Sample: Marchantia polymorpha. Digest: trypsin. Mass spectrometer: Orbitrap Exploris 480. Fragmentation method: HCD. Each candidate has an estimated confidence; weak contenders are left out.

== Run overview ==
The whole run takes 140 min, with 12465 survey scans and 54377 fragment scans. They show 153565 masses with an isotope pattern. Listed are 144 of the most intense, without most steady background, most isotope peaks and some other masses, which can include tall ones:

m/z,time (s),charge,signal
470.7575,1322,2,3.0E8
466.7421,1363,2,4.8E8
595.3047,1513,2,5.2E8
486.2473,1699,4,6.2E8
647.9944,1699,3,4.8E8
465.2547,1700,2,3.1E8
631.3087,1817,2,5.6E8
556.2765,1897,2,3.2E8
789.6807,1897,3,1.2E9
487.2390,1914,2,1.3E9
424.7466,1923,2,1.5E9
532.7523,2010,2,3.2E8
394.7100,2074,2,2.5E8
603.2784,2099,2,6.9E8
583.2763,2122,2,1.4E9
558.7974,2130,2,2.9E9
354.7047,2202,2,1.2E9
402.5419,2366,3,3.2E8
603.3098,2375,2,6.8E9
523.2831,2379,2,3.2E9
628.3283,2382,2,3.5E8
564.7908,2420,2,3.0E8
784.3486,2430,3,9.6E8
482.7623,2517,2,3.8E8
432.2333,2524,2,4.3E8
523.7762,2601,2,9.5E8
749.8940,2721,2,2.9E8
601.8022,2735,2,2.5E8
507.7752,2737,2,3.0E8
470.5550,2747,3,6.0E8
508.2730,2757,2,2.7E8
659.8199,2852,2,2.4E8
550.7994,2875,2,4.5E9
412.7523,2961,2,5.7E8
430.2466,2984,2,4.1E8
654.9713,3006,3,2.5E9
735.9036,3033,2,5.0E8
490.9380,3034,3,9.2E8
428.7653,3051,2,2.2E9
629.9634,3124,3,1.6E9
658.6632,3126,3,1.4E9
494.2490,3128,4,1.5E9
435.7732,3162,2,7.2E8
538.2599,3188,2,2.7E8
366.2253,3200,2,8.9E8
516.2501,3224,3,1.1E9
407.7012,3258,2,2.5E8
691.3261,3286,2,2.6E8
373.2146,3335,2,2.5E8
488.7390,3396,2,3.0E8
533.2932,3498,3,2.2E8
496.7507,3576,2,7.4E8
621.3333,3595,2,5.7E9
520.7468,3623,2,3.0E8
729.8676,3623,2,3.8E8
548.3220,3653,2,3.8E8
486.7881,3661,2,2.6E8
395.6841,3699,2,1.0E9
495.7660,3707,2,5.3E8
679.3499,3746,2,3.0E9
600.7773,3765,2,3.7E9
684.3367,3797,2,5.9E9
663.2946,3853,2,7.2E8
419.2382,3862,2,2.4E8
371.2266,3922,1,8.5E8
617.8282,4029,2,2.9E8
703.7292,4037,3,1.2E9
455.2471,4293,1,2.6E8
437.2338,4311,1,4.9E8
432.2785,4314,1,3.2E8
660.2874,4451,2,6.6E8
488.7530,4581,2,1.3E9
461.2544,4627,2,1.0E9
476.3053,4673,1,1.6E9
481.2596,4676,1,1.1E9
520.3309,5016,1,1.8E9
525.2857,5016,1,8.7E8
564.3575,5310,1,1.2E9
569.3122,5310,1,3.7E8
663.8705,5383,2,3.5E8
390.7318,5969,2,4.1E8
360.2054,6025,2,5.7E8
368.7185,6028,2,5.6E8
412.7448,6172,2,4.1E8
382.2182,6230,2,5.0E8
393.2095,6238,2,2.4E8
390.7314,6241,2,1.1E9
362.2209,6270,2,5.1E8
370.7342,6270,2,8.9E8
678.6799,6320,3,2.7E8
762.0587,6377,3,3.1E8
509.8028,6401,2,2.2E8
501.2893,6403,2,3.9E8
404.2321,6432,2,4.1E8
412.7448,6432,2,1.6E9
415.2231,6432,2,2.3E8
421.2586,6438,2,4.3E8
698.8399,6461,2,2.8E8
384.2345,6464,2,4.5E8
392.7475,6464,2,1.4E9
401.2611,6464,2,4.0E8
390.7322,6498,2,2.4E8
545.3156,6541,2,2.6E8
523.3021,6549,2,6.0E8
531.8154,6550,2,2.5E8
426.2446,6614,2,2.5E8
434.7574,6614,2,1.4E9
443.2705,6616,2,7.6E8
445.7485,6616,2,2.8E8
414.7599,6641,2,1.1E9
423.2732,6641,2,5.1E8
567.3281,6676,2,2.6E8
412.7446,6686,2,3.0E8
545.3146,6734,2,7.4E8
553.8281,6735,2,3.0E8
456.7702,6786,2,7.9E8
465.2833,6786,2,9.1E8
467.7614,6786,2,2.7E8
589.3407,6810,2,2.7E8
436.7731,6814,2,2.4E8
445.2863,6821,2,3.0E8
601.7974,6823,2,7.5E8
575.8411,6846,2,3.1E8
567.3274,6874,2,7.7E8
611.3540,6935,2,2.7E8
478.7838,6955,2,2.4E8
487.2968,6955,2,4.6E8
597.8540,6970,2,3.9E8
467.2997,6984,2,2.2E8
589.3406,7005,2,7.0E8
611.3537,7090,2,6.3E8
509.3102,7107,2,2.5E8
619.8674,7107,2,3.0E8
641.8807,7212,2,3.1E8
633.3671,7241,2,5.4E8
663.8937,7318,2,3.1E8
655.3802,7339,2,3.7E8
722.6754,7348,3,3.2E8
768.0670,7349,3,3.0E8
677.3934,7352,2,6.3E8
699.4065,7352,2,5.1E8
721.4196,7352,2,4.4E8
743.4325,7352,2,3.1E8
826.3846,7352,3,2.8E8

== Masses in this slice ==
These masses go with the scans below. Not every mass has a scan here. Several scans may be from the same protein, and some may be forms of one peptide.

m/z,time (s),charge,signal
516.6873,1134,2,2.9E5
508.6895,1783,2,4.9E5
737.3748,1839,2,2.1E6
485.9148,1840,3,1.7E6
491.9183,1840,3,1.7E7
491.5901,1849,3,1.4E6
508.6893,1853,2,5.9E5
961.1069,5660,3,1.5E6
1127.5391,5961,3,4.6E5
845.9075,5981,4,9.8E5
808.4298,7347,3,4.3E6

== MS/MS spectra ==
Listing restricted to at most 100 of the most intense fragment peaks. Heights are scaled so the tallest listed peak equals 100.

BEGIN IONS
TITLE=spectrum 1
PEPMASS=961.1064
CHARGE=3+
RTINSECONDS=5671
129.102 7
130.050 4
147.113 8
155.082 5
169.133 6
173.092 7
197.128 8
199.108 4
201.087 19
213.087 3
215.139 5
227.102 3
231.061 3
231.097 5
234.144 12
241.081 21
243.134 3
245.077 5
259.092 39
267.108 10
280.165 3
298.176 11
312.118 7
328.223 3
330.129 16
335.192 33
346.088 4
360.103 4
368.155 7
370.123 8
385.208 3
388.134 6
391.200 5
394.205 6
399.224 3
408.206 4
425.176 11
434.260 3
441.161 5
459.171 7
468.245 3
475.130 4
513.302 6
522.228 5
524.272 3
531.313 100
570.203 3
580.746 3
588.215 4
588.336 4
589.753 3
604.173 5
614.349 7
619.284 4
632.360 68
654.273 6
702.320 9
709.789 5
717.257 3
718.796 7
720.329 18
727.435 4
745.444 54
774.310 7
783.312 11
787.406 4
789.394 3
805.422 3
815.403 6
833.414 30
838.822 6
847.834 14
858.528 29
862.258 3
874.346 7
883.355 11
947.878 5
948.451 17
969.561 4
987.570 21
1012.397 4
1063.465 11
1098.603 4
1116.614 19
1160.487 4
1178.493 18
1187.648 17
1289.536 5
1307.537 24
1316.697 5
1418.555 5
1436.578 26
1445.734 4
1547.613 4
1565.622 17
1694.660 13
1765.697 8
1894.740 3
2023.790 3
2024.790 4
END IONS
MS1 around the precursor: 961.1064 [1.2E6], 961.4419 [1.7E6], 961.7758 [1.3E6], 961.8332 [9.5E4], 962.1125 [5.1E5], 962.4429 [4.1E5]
Ranking:
  HETGPPTLDDDEEEEAEEIITPVTSK [almost certain]
Source protein: RRM domain-containing protein (AXG93_412s1230, A0A176VMV3)
Ions assigned: 531.31 -> y5 | 632.36 -> y6 | 745.44 -> y7 | 259.09 -> internal EE | 335.19 -> y3 | 833.41 -> b8 | 858.53 -> y8 | 1436.58 -> b13 | 1307.54 -> b12 | 987.57 -> y9 | 241.08 -> internal EE-H2O | 1116.61 -> y10 | 201.09 -> internal EA | 1178.49 -> b11 | 720.33 -> b7 | 1187.65 -> y11 | 1565.62 -> b14 | 330.13 -> internal EEA | 847.83 -> b15++ | 1694.66 -> b15 | 234.14 -> y2 | 425.18 -> b4 | 298.18 -> internal TPV | 883.36 -> b16++ | 1063.47 -> b10 | 783.31 -> b14++ | 267.11 -> b2 | 702.32 -> b7-H2O | 147.11 -> y1 | 197.13 -> internal PV | 370.12 -> internal EEE-H2O | 1765.70 -> b16 | 614.35 -> y6-H2O | 718.80 -> b13++ | 874.35 -> b16-H2O++ | 312.12 -> internal EEA-H2O | 774.31 -> b14-H2O++ | 459.17 -> internal LDDD | 129.10 -> y1-H2O | 368.16 -> b3 | 173.09 -> internal EA-CO | 815.40 -> b8-H2O | 838.82 -> b15-H2O++ | 654.27 -> b12++ | 513.30 -> y5-H2O | 169.13 -> internal PV-CO | 388.13 -> internal EEE | 522.23 -> b5 | 709.79 -> b13-H2O++ | 231.10 -> internal ET | 155.08 -> internal GP | 947.88 -> b17++ | 1316.70 -> y12 | 215.14 -> internal TL | 245.08 -> internal DE | 1289.54 -> b12-H2O | 2024.79 -> b18 13C | 1012.40 -> b18++ | 346.09 -> internal DDD | 619.28 -> b6 | 1547.61 -> b14-H2O | 969.56 -> y9-H2O | 1445.73 -> y13 | 360.10 -> internal DDE | 408.21 -> b8-H2O++ | 1098.60 -> y10-H2O | 1160.49 -> b11-H2O | 475.13 -> internal DDDE | 199.11 -> internal PT | 727.44 -> y7-H2O | 399.22 -> internal TPVT | 243.13 -> internal EI | 385.21 -> internal PVTS | 213.09 -> internal ET-H2O | 1894.74 -> b17 | 2023.79 -> b18 | 280.17 -> internal TPV-H2O | 231.06 -> internal DD | 805.42 -> a8 | 328.22 -> internal IIT | 580.75 -> b11-H2O++ | 434.26 -> y4 | 524.27 -> internal PPTLD | 589.75 -> b11++

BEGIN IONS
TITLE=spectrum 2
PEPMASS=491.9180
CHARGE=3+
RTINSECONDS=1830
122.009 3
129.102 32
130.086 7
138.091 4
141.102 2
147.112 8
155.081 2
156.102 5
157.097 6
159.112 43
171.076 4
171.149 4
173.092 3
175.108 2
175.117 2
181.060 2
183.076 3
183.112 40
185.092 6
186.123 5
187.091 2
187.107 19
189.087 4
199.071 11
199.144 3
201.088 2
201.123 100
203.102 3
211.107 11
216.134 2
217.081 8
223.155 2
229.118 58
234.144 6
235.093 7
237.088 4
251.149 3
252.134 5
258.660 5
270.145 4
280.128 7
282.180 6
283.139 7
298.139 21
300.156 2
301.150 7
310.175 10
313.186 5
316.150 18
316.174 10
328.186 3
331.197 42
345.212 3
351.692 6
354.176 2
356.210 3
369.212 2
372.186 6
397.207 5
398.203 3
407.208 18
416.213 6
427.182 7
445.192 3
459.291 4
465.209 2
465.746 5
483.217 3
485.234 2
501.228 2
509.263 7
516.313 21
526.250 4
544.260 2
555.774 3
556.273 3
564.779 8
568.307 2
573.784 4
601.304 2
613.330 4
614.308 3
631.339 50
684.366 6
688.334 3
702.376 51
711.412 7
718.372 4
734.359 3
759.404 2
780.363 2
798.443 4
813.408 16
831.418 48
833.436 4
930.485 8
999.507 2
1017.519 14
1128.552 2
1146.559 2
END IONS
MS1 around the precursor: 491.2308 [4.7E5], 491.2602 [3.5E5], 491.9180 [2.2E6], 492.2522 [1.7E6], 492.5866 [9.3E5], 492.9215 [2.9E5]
Ranking:
  EVVESVEAN(deam)GKPSK [almost certain]
Source protein: RRM domain-containing protein (AXG93_412s1230, A0A176VMV3)
Ions assigned: 201.12 -> a2 | 229.12 -> b2 | 702.38 -> y7 | 631.34 -> y6 | 831.42 -> y8 | 159.11 -> internal SV-CO | 331.20 -> y3 | 129.10 -> y1-H2O | 516.31 -> y5 | 298.14 -> internal VES-H2O | 187.11 -> internal SV | 316.15 -> internal VES | 407.21 -> y8-H2O++ | 813.41 -> y8-H2O | 1017.52 -> y10 | 199.07 -> internal ES-H2O | 211.11 -> b2-H2O | 316.17 -> y6++ | 310.18 -> b3-H2O | 564.78 -> y11-H2O++ | 147.11 -> y1 | 930.49 -> y9 | 217.08 -> internal ES | 130.09 -> y1-NH3 | 301.15 -> internal N(deam)GK | 509.26 -> y10++ | 234.14 -> y2 | 416.21 -> y8++ | 351.69 -> y7++ | 157.10 -> y3-H2O++ | 372.19 -> internal AN(deam)GK | 185.09 -> internal PS | 684.37 -> y7-H2O | 258.66 -> y5++ | 313.19 -> y3-H2O | 186.12 -> internal GK | 465.75 -> y9++ | 459.29 -> y4 | 526.25 -> b5-H2O | 613.33 -> y6-H2O | 573.78 -> y11++ | 189.09 -> internal ES-CO | 171.15 -> internal VV-CO | 173.09 -> internal EA-CO | 445.19 -> internal ESVE | 183.08 -> internal EA-H2O | 328.19 -> b3 | 199.14 -> internal VV | 614.31 -> y6-NH3 | 398.20 -> internal N(deam)GKP | 999.51 -> y10-H2O | 544.26 -> b5 | 300.16 -> internal VEA | 201.09 -> internal EA | 1146.56 -> y11 | 216.13 -> y2-H2O | 1128.55 -> y11-H2O

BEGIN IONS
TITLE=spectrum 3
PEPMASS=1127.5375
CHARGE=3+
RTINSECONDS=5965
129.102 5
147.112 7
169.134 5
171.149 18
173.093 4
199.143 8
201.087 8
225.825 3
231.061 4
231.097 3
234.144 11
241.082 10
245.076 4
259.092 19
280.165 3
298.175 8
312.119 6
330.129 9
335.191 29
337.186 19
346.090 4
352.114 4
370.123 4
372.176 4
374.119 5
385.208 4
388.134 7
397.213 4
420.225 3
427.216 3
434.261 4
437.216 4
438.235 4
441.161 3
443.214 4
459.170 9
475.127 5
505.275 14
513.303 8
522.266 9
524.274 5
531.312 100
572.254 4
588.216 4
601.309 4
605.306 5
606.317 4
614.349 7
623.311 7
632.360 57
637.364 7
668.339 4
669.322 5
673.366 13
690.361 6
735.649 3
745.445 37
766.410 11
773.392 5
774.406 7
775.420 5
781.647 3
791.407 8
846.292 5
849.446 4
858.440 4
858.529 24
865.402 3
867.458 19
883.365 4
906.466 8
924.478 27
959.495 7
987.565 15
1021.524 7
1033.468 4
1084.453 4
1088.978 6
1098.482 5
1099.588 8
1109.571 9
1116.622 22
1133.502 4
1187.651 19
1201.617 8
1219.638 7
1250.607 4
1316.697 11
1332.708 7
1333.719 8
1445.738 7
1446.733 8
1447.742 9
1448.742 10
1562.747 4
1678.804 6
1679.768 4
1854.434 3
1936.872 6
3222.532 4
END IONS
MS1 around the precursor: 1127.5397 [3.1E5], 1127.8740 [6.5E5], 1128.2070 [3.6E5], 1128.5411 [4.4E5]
Relative to scan 1, this peptide measures about 499.29 Da heavier. Shared peaks include that scan's y6, y7, y8, y9, y10, y11, y12 and y13. Shifted by that mass: that scan's b2 to 766.41 (b7 here), b3 to 867.46 (b8 here), b4 to 924.48 (b9 here), b5 to 1021.52 (b10 here), b7 to 1219.64 (b12 here).
Ranking:
  VVSTLHETGPPTLDDDEEEEAEEIITPVTSK [almost certain]
Source protein: RRM domain-containing protein (AXG93_412s1230, A0A176VMV3)
Ions assigned: 531.31 -> y5 | 632.36 -> y6 | 745.45 -> y7 | 335.19 -> y3 | 924.48 -> b9 | 858.53 -> y8 | 1116.62 -> y10 | 1187.65 -> y11 | 259.09 -> internal EE | 867.46 -> b8 | 171.15 -> a2 | 987.57 -> y9 | 234.14 -> y2 | 1316.70 -> y12 | 766.41 -> b7 | 1448.74 -> b14 13C | 241.08 -> internal EE-H2O | 1447.74 -> b14 | 330.13 -> internal EEA | 459.17 -> internal LDDD | 1099.59 -> y10-NH3 | 199.14 -> b2 | 201.09 -> internal EA | 1201.62 -> b12-H2O | 513.30 -> y5-H2O | 298.18 -> internal TPV | 906.47 -> b9-H2O | 1333.72 -> b13 13C | 1446.73 -> y13 13C | 614.35 -> y6-H2O | 388.13 -> internal EEE | 147.11 -> y1 | 1021.52 -> b10 | 1445.74 -> y13 | 637.36 -> b6 | 1219.64 -> b12 | 1332.71 -> b13 | 312.12 -> internal EEA-H2O | 374.12 -> internal DEE | 475.13 -> internal DDDE | 129.10 -> y1-H2O | 524.27 -> internal PPTLD | 245.08 -> internal DE | 231.06 -> internal DD | 849.45 -> b8-H2O | 372.18 -> internal EEI | 173.09 -> internal EA-CO | 434.26 -> y4 | 1562.75 -> b15 | 443.21 -> internal AEEI | 385.21 -> internal PVTS | 346.09 -> internal DDD | 601.31 -> b12-H2O++ | 370.12 -> internal EEE-H2O | 427.22 -> internal PTLD | 280.17 -> internal TPV-H2O | 231.10 -> internal ET

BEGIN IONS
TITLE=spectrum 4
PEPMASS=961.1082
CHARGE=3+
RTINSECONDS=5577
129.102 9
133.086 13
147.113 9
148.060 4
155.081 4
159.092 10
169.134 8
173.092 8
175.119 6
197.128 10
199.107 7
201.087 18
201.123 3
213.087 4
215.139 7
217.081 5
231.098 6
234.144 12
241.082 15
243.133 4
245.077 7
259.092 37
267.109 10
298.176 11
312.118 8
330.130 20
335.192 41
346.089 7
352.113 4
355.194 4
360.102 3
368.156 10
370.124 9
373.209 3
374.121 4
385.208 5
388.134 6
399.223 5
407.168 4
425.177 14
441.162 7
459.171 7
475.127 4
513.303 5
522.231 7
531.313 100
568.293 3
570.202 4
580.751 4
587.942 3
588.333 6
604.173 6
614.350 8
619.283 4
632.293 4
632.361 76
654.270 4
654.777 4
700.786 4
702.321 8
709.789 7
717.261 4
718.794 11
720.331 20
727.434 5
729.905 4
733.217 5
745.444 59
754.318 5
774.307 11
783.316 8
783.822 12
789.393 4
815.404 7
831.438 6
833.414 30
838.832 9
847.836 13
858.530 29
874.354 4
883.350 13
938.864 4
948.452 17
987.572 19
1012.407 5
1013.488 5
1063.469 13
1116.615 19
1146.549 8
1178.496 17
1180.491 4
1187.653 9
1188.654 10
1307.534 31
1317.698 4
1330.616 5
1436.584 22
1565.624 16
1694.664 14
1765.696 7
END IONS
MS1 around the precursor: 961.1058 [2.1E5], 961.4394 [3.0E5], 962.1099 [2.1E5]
The same precursor as scan 1, but 2 min earlier. Shared peaks include that scan's y3, y5, y6, y7, y8, y9, y10 and y11.
Ranking:
  HETGPPTLDDDEEEEAEEIITPVTSK [almost certain]
Source protein: RRM domain-containing protein (AXG93_412s1230, A0A176VMV3)
Ions assigned: 531.31 -> y5 | 632.36 -> y6 | 745.44 -> y7 | 335.19 -> y3 | 259.09 -> internal EE | 1307.53 -> b12 | 833.41 -> b8 | 858.53 -> y8 | 1436.58 -> b13 | 330.13 -> internal EEA | 720.33 -> b7 | 1116.62 -> y10 | 987.57 -> y9 | 201.09 -> internal EA | 1178.50 -> b11 | 1565.62 -> b14 | 241.08 -> internal EE-H2O | 1694.66 -> b15 | 425.18 -> b4 | 847.84 -> b15++ | 1063.47 -> b10 | 883.35 -> b16++ | 234.14 -> y2 | 783.82 -> b14++ 13C | 774.31 -> b14-H2O++ | 718.79 -> b13++ | 298.18 -> internal TPV | 1188.65 -> y11 13C | 368.16 -> b3 | 197.13 -> internal PV | 267.11 -> b2 | 1187.65 -> y11 | 129.10 -> y1-H2O | 147.11 -> y1 | 838.83 -> b15-H2O++ | 370.12 -> internal EEE-H2O | 702.32 -> b7-H2O | 312.12 -> internal EEA-H2O | 173.09 -> internal EA-CO | 614.35 -> y6-H2O | 169.13 -> internal PV-CO | 783.32 -> b14++ | 459.17 -> internal LDDD | 1765.70 -> b16 | 215.14 -> internal TL | 522.23 -> b5 | 245.08 -> internal DE | 346.09 -> internal DDD | 709.79 -> b13-H2O++ | 815.40 -> b8-H2O | 199.11 -> internal PT | 388.13 -> internal EEE | 231.10 -> internal ET | 513.30 -> y5-H2O | 399.22 -> internal TPVT | 727.43 -> y7-H2O | 1012.41 -> b18++ | 385.21 -> internal PVTS | 217.08 -> internal DE-CO | 374.12 -> internal DEE | 654.78 -> b12++ 13C | 874.35 -> b16-H2O++ | 155.08 -> internal GP | 938.86 -> b17-H2O++ | 243.13 -> internal EI | 619.28 -> b6 | 213.09 -> internal ET-H2O | 654.27 -> b12++ | 475.13 -> internal DDDE | 580.75 -> b11-H2O++ | 407.17 -> b4-H2O | 201.12 -> internal VT | 360.10 -> internal DDE

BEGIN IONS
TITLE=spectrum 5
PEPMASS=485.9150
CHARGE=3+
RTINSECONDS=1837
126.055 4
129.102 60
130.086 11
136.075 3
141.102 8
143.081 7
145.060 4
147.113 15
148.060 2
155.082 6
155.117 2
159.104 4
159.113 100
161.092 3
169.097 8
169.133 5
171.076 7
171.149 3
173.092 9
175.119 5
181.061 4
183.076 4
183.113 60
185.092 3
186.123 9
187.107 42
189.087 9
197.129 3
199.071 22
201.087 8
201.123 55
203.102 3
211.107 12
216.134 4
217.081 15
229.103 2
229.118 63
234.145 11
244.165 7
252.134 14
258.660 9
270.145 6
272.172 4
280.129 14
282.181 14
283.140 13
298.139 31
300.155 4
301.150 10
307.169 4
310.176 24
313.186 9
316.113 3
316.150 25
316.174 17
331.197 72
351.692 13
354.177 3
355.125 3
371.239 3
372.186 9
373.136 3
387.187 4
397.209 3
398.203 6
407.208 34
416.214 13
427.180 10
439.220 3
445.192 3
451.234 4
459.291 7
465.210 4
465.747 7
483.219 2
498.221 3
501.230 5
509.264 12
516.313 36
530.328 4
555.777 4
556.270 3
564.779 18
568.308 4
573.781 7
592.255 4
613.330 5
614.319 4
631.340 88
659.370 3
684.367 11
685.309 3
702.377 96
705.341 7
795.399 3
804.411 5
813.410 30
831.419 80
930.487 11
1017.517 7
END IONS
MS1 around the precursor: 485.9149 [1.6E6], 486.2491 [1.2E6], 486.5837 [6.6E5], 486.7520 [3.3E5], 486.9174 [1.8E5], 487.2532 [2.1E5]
Against scan 2, this peptide measures about 18.01 Da lighter. Shared peaks include that scan's b2, y1, y2, y3, y4, y5 and y5++. Shifted by that mass, divided by the ion's charge: that scan's y6 to 613.33, y6++ to 307.17, y7 to 684.37, y8 to 813.41, y8++ to 407.21.
Ranking:
  EVVESVEAN(-nh3)GKPSK [more likely than not]
Source protein: RRM domain-containing protein (AXG93_412s1230, A0A176VMV3), if the peptide is right
Ions assigned: 331.20 -> y3 | 229.12 -> b2 | 129.10 -> y1-H2O | 201.12 -> a2 | 516.31 -> y5 | 407.21 -> y8++ | 298.14 -> internal VES-H2O | 813.41 -> y8 | 316.15 -> internal VES | 310.18 -> b3-H2O | 564.78 -> y11++ | 147.11 -> y1 | 283.14 -> internal N(-nh3)GK | 211.11 -> b2-H2O | 234.15 -> y2 | 130.09 -> y1-NH3 | 684.37 -> y7 | 313.19 -> y3-H2O | 258.66 -> y5++ | 459.29 -> y4 | 398.20 -> y8-H2O++ | 613.33 -> y6 | 300.16 -> internal VEA | 614.32 -> y12++ | 387.19 -> internal SVEA | 555.78 -> y11-H2O++ | 216.13 -> y2-H2O | 307.17 -> y6++ | 795.40 -> y8-H2O | 354.18 -> internal AN(-nh3)GK | 355.13 -> internal EAN(-nh3)G | 556.27 -> y11-NH3++ | 439.22 -> b4-H2O | 445.19 -> internal ESVE

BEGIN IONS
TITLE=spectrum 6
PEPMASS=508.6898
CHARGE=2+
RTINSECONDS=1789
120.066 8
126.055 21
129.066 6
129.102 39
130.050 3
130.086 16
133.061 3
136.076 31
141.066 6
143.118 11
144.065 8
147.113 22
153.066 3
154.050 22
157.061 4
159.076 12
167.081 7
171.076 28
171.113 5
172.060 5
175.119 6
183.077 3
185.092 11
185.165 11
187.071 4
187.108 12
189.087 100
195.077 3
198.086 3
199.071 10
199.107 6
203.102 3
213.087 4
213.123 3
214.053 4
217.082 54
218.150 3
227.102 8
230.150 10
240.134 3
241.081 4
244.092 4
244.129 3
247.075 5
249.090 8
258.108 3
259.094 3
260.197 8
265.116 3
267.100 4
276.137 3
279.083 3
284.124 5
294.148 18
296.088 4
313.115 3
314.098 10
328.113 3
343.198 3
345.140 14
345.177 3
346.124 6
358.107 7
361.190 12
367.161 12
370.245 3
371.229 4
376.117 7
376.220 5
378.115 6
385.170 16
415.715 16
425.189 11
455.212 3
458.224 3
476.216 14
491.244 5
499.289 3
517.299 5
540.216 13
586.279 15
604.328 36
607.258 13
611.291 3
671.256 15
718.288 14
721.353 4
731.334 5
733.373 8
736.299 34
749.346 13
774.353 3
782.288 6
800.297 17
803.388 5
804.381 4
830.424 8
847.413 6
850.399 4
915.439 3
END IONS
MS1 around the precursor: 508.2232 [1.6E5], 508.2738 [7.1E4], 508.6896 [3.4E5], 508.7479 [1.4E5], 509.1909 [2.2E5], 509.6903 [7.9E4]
Ranking:
  SEEMDMM(ox)K [almost certain]
Source protein: RRM domain-containing protein (AXG93_412s1230, A0A176VMV3)
Ions assigned: 189.09 -> a2 | 217.08 -> b2 | 129.10 -> y1-H2O | 736.30 -> y6-CH4SO | 147.11 -> y1 | 294.15 -> y2 | 800.30 -> y6 | 130.09 -> y1-NH3 | 671.26 -> y5 | 476.22 -> y4-CH4SO | 607.26 -> y5-CH4SO | 540.22 -> y4 | 361.19 -> y3-CH4SO | 425.19 -> y3 | 199.07 -> b2-H2O | 230.15 -> y2-CH4SO | 376.12 -> internal EMD | 358.11 -> internal EMD-H2O | 782.29 -> y6-H2O | 346.12 -> b3 | 378.12 -> internal MDM | 328.11 -> b3-H2O | 276.14 -> y2-H2O

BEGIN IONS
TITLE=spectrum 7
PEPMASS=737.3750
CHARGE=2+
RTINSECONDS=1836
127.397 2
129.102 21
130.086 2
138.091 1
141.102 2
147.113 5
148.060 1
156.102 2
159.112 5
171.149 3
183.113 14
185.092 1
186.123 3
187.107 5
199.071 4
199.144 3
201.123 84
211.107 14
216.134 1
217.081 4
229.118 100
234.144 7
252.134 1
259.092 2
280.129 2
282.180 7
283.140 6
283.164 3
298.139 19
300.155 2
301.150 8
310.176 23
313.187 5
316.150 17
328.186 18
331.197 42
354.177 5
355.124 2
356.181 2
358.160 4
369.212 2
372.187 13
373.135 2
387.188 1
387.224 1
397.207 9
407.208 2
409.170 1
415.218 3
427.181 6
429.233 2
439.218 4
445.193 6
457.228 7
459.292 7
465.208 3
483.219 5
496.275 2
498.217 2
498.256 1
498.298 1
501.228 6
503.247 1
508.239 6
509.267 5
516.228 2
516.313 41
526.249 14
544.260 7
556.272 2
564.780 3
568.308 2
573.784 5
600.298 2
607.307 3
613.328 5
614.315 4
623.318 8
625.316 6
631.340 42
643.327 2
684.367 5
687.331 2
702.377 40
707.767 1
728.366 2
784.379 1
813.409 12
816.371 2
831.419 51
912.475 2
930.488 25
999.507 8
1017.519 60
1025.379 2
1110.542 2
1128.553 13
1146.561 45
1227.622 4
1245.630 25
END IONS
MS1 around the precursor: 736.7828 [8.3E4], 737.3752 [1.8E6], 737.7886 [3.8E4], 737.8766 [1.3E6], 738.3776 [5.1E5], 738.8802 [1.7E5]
The same neutral mass as scan 2, in a different charge state and at about the same time. Shared peaks include scan 2's y6, y7, y8, y9, y10, y10++, y11 and y11++.
Ranking:
  EVVESVEAN(deam)GKPSK [almost certain]
Source protein: RRM domain-containing protein (AXG93_412s1230, A0A176VMV3)
Ions assigned: 229.12 -> b2 | 201.12 -> a2 | 1017.52 -> y10 | 831.42 -> y8 | 1146.56 -> y11 | 631.34 -> y6 | 331.20 -> y3 | 516.31 -> y5 | 702.38 -> y7 | 1245.63 -> y12 | 930.49 -> y9 | 310.18 -> b3-H2O | 129.10 -> y1-H2O | 298.14 -> internal VES-H2O | 328.19 -> b3 | 316.15 -> internal VES | 211.11 -> b2-H2O | 526.25 -> b5-H2O | 1128.55 -> y11-H2O | 372.19 -> internal AN(deam)GK | 813.41 -> y8-H2O | 301.15 -> internal N(deam)GK | 999.51 -> y10-H2O | 623.32 -> y12++ | 234.14 -> y2 | 544.26 -> b5 | 457.23 -> b4 | 459.29 -> y4 | 445.19 -> internal ESVE | 625.32 -> b6-H2O | 573.78 -> y11++ | 613.33 -> y6-H2O | 313.19 -> y3-H2O | 159.11 -> internal SV-CO | 147.11 -> y1 | 509.27 -> y10++ | 187.11 -> internal SV | 684.37 -> y7-H2O | 614.32 -> y6-NH3 | 439.22 -> b4-H2O | 199.07 -> internal ES-H2O | 1227.62 -> y12-H2O | 217.08 -> internal ES | 199.14 -> internal VV | 564.78 -> y11-H2O++ | 186.12 -> internal GK | 171.15 -> internal VV-CO | 415.22 -> internal VVES | 130.09 -> y1-NH3 | 429.23 -> a4 | 373.14 -> internal EAN(deam)G | 643.33 -> b6 | 912.48 -> y9-H2O | 728.37 -> precursor-H2O++ | 407.21 -> y8-H2O++ | 300.16 -> internal VEA | 216.13 -> y2-H2O | 387.19 -> internal SVEA | 185.09 -> internal PS | 498.30 -> y5-H2O

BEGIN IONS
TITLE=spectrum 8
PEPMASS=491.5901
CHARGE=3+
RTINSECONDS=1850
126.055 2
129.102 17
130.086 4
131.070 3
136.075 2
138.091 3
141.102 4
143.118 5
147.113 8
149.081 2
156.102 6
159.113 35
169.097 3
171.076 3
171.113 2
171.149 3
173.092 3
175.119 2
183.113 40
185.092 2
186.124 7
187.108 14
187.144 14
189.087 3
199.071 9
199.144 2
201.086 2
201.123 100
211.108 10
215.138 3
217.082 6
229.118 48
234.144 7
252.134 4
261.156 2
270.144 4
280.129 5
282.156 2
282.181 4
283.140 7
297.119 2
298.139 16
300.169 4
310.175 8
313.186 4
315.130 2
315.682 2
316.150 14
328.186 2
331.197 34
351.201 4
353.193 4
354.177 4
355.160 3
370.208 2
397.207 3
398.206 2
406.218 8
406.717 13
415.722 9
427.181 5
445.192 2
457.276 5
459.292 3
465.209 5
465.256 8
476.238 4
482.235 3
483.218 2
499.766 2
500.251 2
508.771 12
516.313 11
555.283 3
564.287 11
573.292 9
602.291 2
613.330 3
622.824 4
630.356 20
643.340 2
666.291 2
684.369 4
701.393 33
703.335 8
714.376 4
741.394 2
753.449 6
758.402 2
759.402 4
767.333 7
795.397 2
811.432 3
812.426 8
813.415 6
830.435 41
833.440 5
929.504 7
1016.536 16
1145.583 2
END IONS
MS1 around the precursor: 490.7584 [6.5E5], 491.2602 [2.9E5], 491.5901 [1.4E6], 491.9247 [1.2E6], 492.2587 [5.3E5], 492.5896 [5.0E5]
Against scan 2, this peptide measures about 0.98 Da lighter. Recurring here: scan 2's b2, b3, y1, y2, y3, y4 and y5. Shifted by that mass, divided by the ion's charge: that scan's y6 to 630.36, y6++ to 315.68, y7 to 701.39, y7++ to 351.20, y8 to 830.44.
Ranking:
  EVVESVEANGKPSK [almost certain]
Source protein: RRM domain-containing protein (AXG93_412s1230, A0A176VMV3)
Ions assigned: 201.12 -> a2 | 229.12 -> b2 | 830.44 -> y8 | 159.11 -> internal SV-CO | 331.20 -> y3 | 701.39 -> y7 | 630.36 -> y6 | 129.10 -> y1-H2O | 298.14 -> internal VES-H2O | 1016.54 -> y10 | 316.15 -> internal VES | 187.11 -> internal SV | 406.72 -> y8-H2O++ | 508.77 -> y10++ | 564.29 -> y11-H2O++ | 516.31 -> y5 | 211.11 -> b2-H2O | 199.07 -> internal ES-H2O | 415.72 -> y8++ | 573.29 -> y11++ | 310.18 -> b3-H2O | 812.43 -> y8-H2O | 147.11 -> y1 | 465.26 -> y9++ | 929.50 -> y9 | 234.14 -> y2 | 186.12 -> internal GK | 217.08 -> internal ES | 813.42 -> y8-NH3 | 684.37 -> y7-NH3 | 300.17 -> internal NGK | 351.20 -> y7++ | 622.82 -> y12++ | 313.19 -> y3-H2O | 130.09 -> y1-NH3 | 189.09 -> internal ES-CO | 459.29 -> y4 | 171.15 -> internal VV-CO | 173.09 -> internal EA-CO | 613.33 -> y6-NH3 | 169.10 -> internal SV-H2O | 1145.58 -> y11 | 297.12 -> internal EAN-H2O | 445.19 -> internal ESVE | 370.21 -> internal GKPS | 499.77 -> y10-H2O++ | 201.09 -> internal EA | 328.19 -> b3 | 315.68 -> y6++ | 315.13 -> internal EAN | 185.09 -> internal PS | 199.14 -> internal VV

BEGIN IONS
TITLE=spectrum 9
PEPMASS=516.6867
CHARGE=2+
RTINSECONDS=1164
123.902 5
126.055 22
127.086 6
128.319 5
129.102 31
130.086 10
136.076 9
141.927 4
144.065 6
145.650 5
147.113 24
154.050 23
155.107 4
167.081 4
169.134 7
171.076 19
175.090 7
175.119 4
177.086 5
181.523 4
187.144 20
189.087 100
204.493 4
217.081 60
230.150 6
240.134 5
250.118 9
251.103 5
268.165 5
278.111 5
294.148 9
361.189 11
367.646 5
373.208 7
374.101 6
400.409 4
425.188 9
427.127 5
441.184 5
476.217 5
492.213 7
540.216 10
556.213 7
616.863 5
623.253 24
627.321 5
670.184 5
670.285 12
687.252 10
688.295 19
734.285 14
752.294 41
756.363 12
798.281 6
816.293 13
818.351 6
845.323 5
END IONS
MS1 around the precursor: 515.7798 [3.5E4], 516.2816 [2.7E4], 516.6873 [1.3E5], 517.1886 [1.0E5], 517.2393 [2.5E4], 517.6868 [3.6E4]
Relative to scan 6, the neutral mass is about 15.99 Da heavier. The peaks in common include that scan's b2, y1, y2, y3 and y4. Shifted by that mass: scan 6's y5 to 687.25, y6 to 816.29.
Ranking:
  SEEM(ox)DMM(ox)K [about even]
  SEEMDM(ox)M(ox)K [about even]
Positional isomers that this scan does not fully resolve.
Source protein: RRM domain-containing protein (AXG93_412s1230, A0A176VMV3)
Ions assigned (top candidate): 189.09 -> a2 | 217.08 -> b2 | 752.29 -> y6-CH4SO | 129.10 -> y1-H2O | 147.11 -> y1 | 623.25 -> y5-CH4SO | 816.29 -> y6 | 361.19 -> y3-CH4SO | 130.09 -> y1-NH3 | 687.25 -> y5 | 540.22 -> y4 | 294.15 -> y2 | 425.19 -> y3 | 230.15 -> y2-CH4SO | 798.28 -> y6-H2O | 476.22 -> y4-CH4SO

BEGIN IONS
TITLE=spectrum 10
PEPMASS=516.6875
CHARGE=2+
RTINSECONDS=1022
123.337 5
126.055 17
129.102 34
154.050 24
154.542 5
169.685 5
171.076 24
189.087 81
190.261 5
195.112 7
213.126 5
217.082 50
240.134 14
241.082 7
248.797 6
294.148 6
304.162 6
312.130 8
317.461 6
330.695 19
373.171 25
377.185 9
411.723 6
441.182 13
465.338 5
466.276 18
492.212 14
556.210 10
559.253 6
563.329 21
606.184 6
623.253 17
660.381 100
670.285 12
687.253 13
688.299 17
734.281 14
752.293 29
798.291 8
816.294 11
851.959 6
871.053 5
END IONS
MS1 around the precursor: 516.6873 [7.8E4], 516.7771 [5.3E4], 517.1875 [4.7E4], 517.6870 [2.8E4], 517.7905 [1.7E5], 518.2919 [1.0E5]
Against scan 6, the neutral mass is about 16.00 Da heavier. The peaks in common include that scan's b2 and y2. Shifted by that mass: that scan's y3 to 441.18, y4 to 556.21, y5 to 687.25, y6 to 816.29.
Ranking:
  SEEMDM(ox)M(ox)K [almost certain]
Source protein: RRM domain-containing protein (AXG93_412s1230, A0A176VMV3)
Ions assigned: 189.09 -> a2 | 217.08 -> b2 | 129.10 -> y1-H2O | 752.29 -> y6-CH4SO | 623.25 -> y5-CH4SO | 492.21 -> y4-CH4SO | 441.18 -> y3 | 687.25 -> y5 | 816.29 -> y6 | 556.21 -> y4 | 377.19 -> y3-CH4SO | 294.15 -> y2

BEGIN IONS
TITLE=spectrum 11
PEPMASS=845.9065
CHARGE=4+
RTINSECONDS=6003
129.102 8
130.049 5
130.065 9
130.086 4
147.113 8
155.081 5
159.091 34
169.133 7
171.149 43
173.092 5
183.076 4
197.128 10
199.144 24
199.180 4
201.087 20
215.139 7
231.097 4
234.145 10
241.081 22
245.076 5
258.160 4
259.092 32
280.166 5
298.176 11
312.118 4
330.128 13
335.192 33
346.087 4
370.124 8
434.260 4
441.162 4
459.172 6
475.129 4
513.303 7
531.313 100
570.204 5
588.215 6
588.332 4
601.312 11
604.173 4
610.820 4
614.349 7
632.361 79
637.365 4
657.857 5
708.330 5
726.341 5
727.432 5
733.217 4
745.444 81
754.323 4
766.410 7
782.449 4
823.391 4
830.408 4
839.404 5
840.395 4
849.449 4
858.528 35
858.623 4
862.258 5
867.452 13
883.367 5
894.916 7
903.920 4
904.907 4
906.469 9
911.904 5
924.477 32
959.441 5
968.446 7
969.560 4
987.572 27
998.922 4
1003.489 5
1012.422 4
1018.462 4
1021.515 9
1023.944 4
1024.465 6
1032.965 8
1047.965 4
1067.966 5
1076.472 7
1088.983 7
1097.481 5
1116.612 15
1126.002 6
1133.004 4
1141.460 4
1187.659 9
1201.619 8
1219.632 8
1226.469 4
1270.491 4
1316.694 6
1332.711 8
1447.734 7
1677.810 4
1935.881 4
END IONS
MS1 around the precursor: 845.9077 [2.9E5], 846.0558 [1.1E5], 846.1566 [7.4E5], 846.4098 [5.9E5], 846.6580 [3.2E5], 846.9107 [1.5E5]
Same neutral mass as scan 3, at another charge. The peaks in common include scan 3's y5, y6, y7, y8, y9, y10, y11 and y12.
Ranking:
  VVSTLHETGPPTLDDDEEEEAEEIITPVTSK [almost certain]
Source protein: RRM domain-containing protein (AXG93_412s1230, A0A176VMV3)
Ions assigned: 531.31 -> y5 | 745.44 -> y7 | 632.36 -> y6 | 171.15 -> a2 | 858.53 -> y8 | 335.19 -> y3 | 259.09 -> internal EE | 924.48 -> b9 | 987.57 -> y9 | 199.14 -> b2 | 241.08 -> internal EE-H2O | 201.09 -> internal EA | 1116.61 -> y10 | 867.45 -> b8 | 330.13 -> internal EEA | 298.18 -> internal TPV | 601.31 -> b12-H2O++ | 234.15 -> y2 | 197.13 -> internal PV | 1187.66 -> y11 | 906.47 -> b9-H2O | 1332.71 -> b13 | 1219.63 -> b12 | 1032.97 -> b19++ | 129.10 -> y1-H2O | 1201.62 -> b12-H2O | 147.11 -> y1 | 513.30 -> y5-H2O | 215.14 -> internal TL | 894.92 -> b17-H2O++ | 766.41 -> b7 | 968.45 -> b18++ | 614.35 -> y6-H2O | 169.13 -> internal PV-CO | 1447.73 -> b14 | 459.17 -> internal LDDD | 1316.69 -> y12 | 173.09 -> internal EA-CO | 245.08 -> internal DE | 155.08 -> internal GP | 1097.48 -> b20++ | 839.40 -> b16++ | 657.86 -> b13-H2O++ | 727.43 -> y7-H2O | 280.17 -> internal TPV-H2O | 959.44 -> b18-H2O++ | 849.45 -> b8-H2O | 312.12 -> internal EEA-H2O | 231.10 -> internal ET | 346.09 -> internal DDD | 903.92 -> b17++ | 637.37 -> b6 | 969.56 -> y9-H2O | 1935.88 -> b18 | 475.13 -> internal DDDE | 1133.00 -> b21++ | 130.09 -> y1-NH3 | 434.26 -> y4 | 183.08 -> internal EA-H2O

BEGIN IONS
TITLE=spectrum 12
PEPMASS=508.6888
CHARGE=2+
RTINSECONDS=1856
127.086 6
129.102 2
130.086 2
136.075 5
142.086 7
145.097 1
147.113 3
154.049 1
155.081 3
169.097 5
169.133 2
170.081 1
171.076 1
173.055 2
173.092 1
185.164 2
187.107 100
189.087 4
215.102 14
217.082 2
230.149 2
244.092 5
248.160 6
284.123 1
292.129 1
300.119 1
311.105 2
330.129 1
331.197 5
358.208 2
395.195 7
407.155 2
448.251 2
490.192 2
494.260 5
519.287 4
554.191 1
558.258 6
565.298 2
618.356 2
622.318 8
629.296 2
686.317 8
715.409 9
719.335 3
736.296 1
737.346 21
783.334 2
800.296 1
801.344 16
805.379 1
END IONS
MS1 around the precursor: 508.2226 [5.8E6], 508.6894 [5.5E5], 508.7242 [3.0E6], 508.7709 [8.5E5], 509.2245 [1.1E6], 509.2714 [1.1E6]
Ranking:
  SEEM(ox)DMMK [about even]
  SEEMDMM(ox)K [less likely]
  SEEMDM(ox)MK [less likely]
Positional isomers that this scan does not fully resolve.
Source protein: RRM domain-containing protein (AXG93_412s1230, A0A176VMV3)
Ions assigned (top candidate): 189.09 -> a2 | 147.11 -> y1 | 129.10 -> y1-H2O | 217.08 -> b2 | 130.09 -> y1-NH3 | 736.30 -> y6-CH4SO | 800.30 -> y6
Probably co-isolated: DVDGAYM(ox)TK (2+), giving 215.10 -> b2 | 248.16 -> y2 | 330.13 -> b3 | 395.20 -> y3 | 558.26 -> y4 | 629.30 -> y5 | 686.32 -> y6 | 801.34 -> y7

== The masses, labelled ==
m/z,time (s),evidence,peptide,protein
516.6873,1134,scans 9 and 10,SEEMDM(ox)M(ox)K,RRM domain-containing protein (A0A176VMV3)
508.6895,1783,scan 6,SEEMDMM(ox)K,RRM domain-containing protein (A0A176VMV3)
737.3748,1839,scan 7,EVVESVEAN(deam)GKPSK,RRM domain-containing protein (A0A176VMV3)
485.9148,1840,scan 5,EVVESVEAN(-nh3)GKPSK (uncertain),"RRM domain-containing protein (A0A176VMV3), if the peptide is right"
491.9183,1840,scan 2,EVVESVEAN(deam)GKPSK,RRM domain-containing protein (A0A176VMV3)
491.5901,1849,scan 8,EVVESVEANGKPSK,RRM domain-containing protein (A0A176VMV3)
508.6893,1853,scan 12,SEEM(ox)DMMK (site uncertain),RRM domain-containing protein (A0A176VMV3)
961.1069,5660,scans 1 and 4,HETGPPTLDDDEEEEAEEIITPVTSK,RRM domain-containing protein (A0A176VMV3)
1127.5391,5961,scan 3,VVSTLHETGPPTLDDDEEEEAEEIITPVTSK,RRM domain-containing protein (A0A176VMV3)
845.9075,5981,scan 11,VVSTLHETGPPTLDDDEEEEAEEIITPVTSK,RRM domain-containing protein (A0A176VMV3)
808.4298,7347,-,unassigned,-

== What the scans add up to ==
- Scans 1, 2, 3, 4, 6, 7, 8, 9, 10, 11 and 12: 4 peptides of RRM domain-containing protein (AXG93_412s1230, A0A176VMV3). These scans cover residues 645-652, 658-688 and 695-708 of its 1242 residues. Scan 5 may belong here too.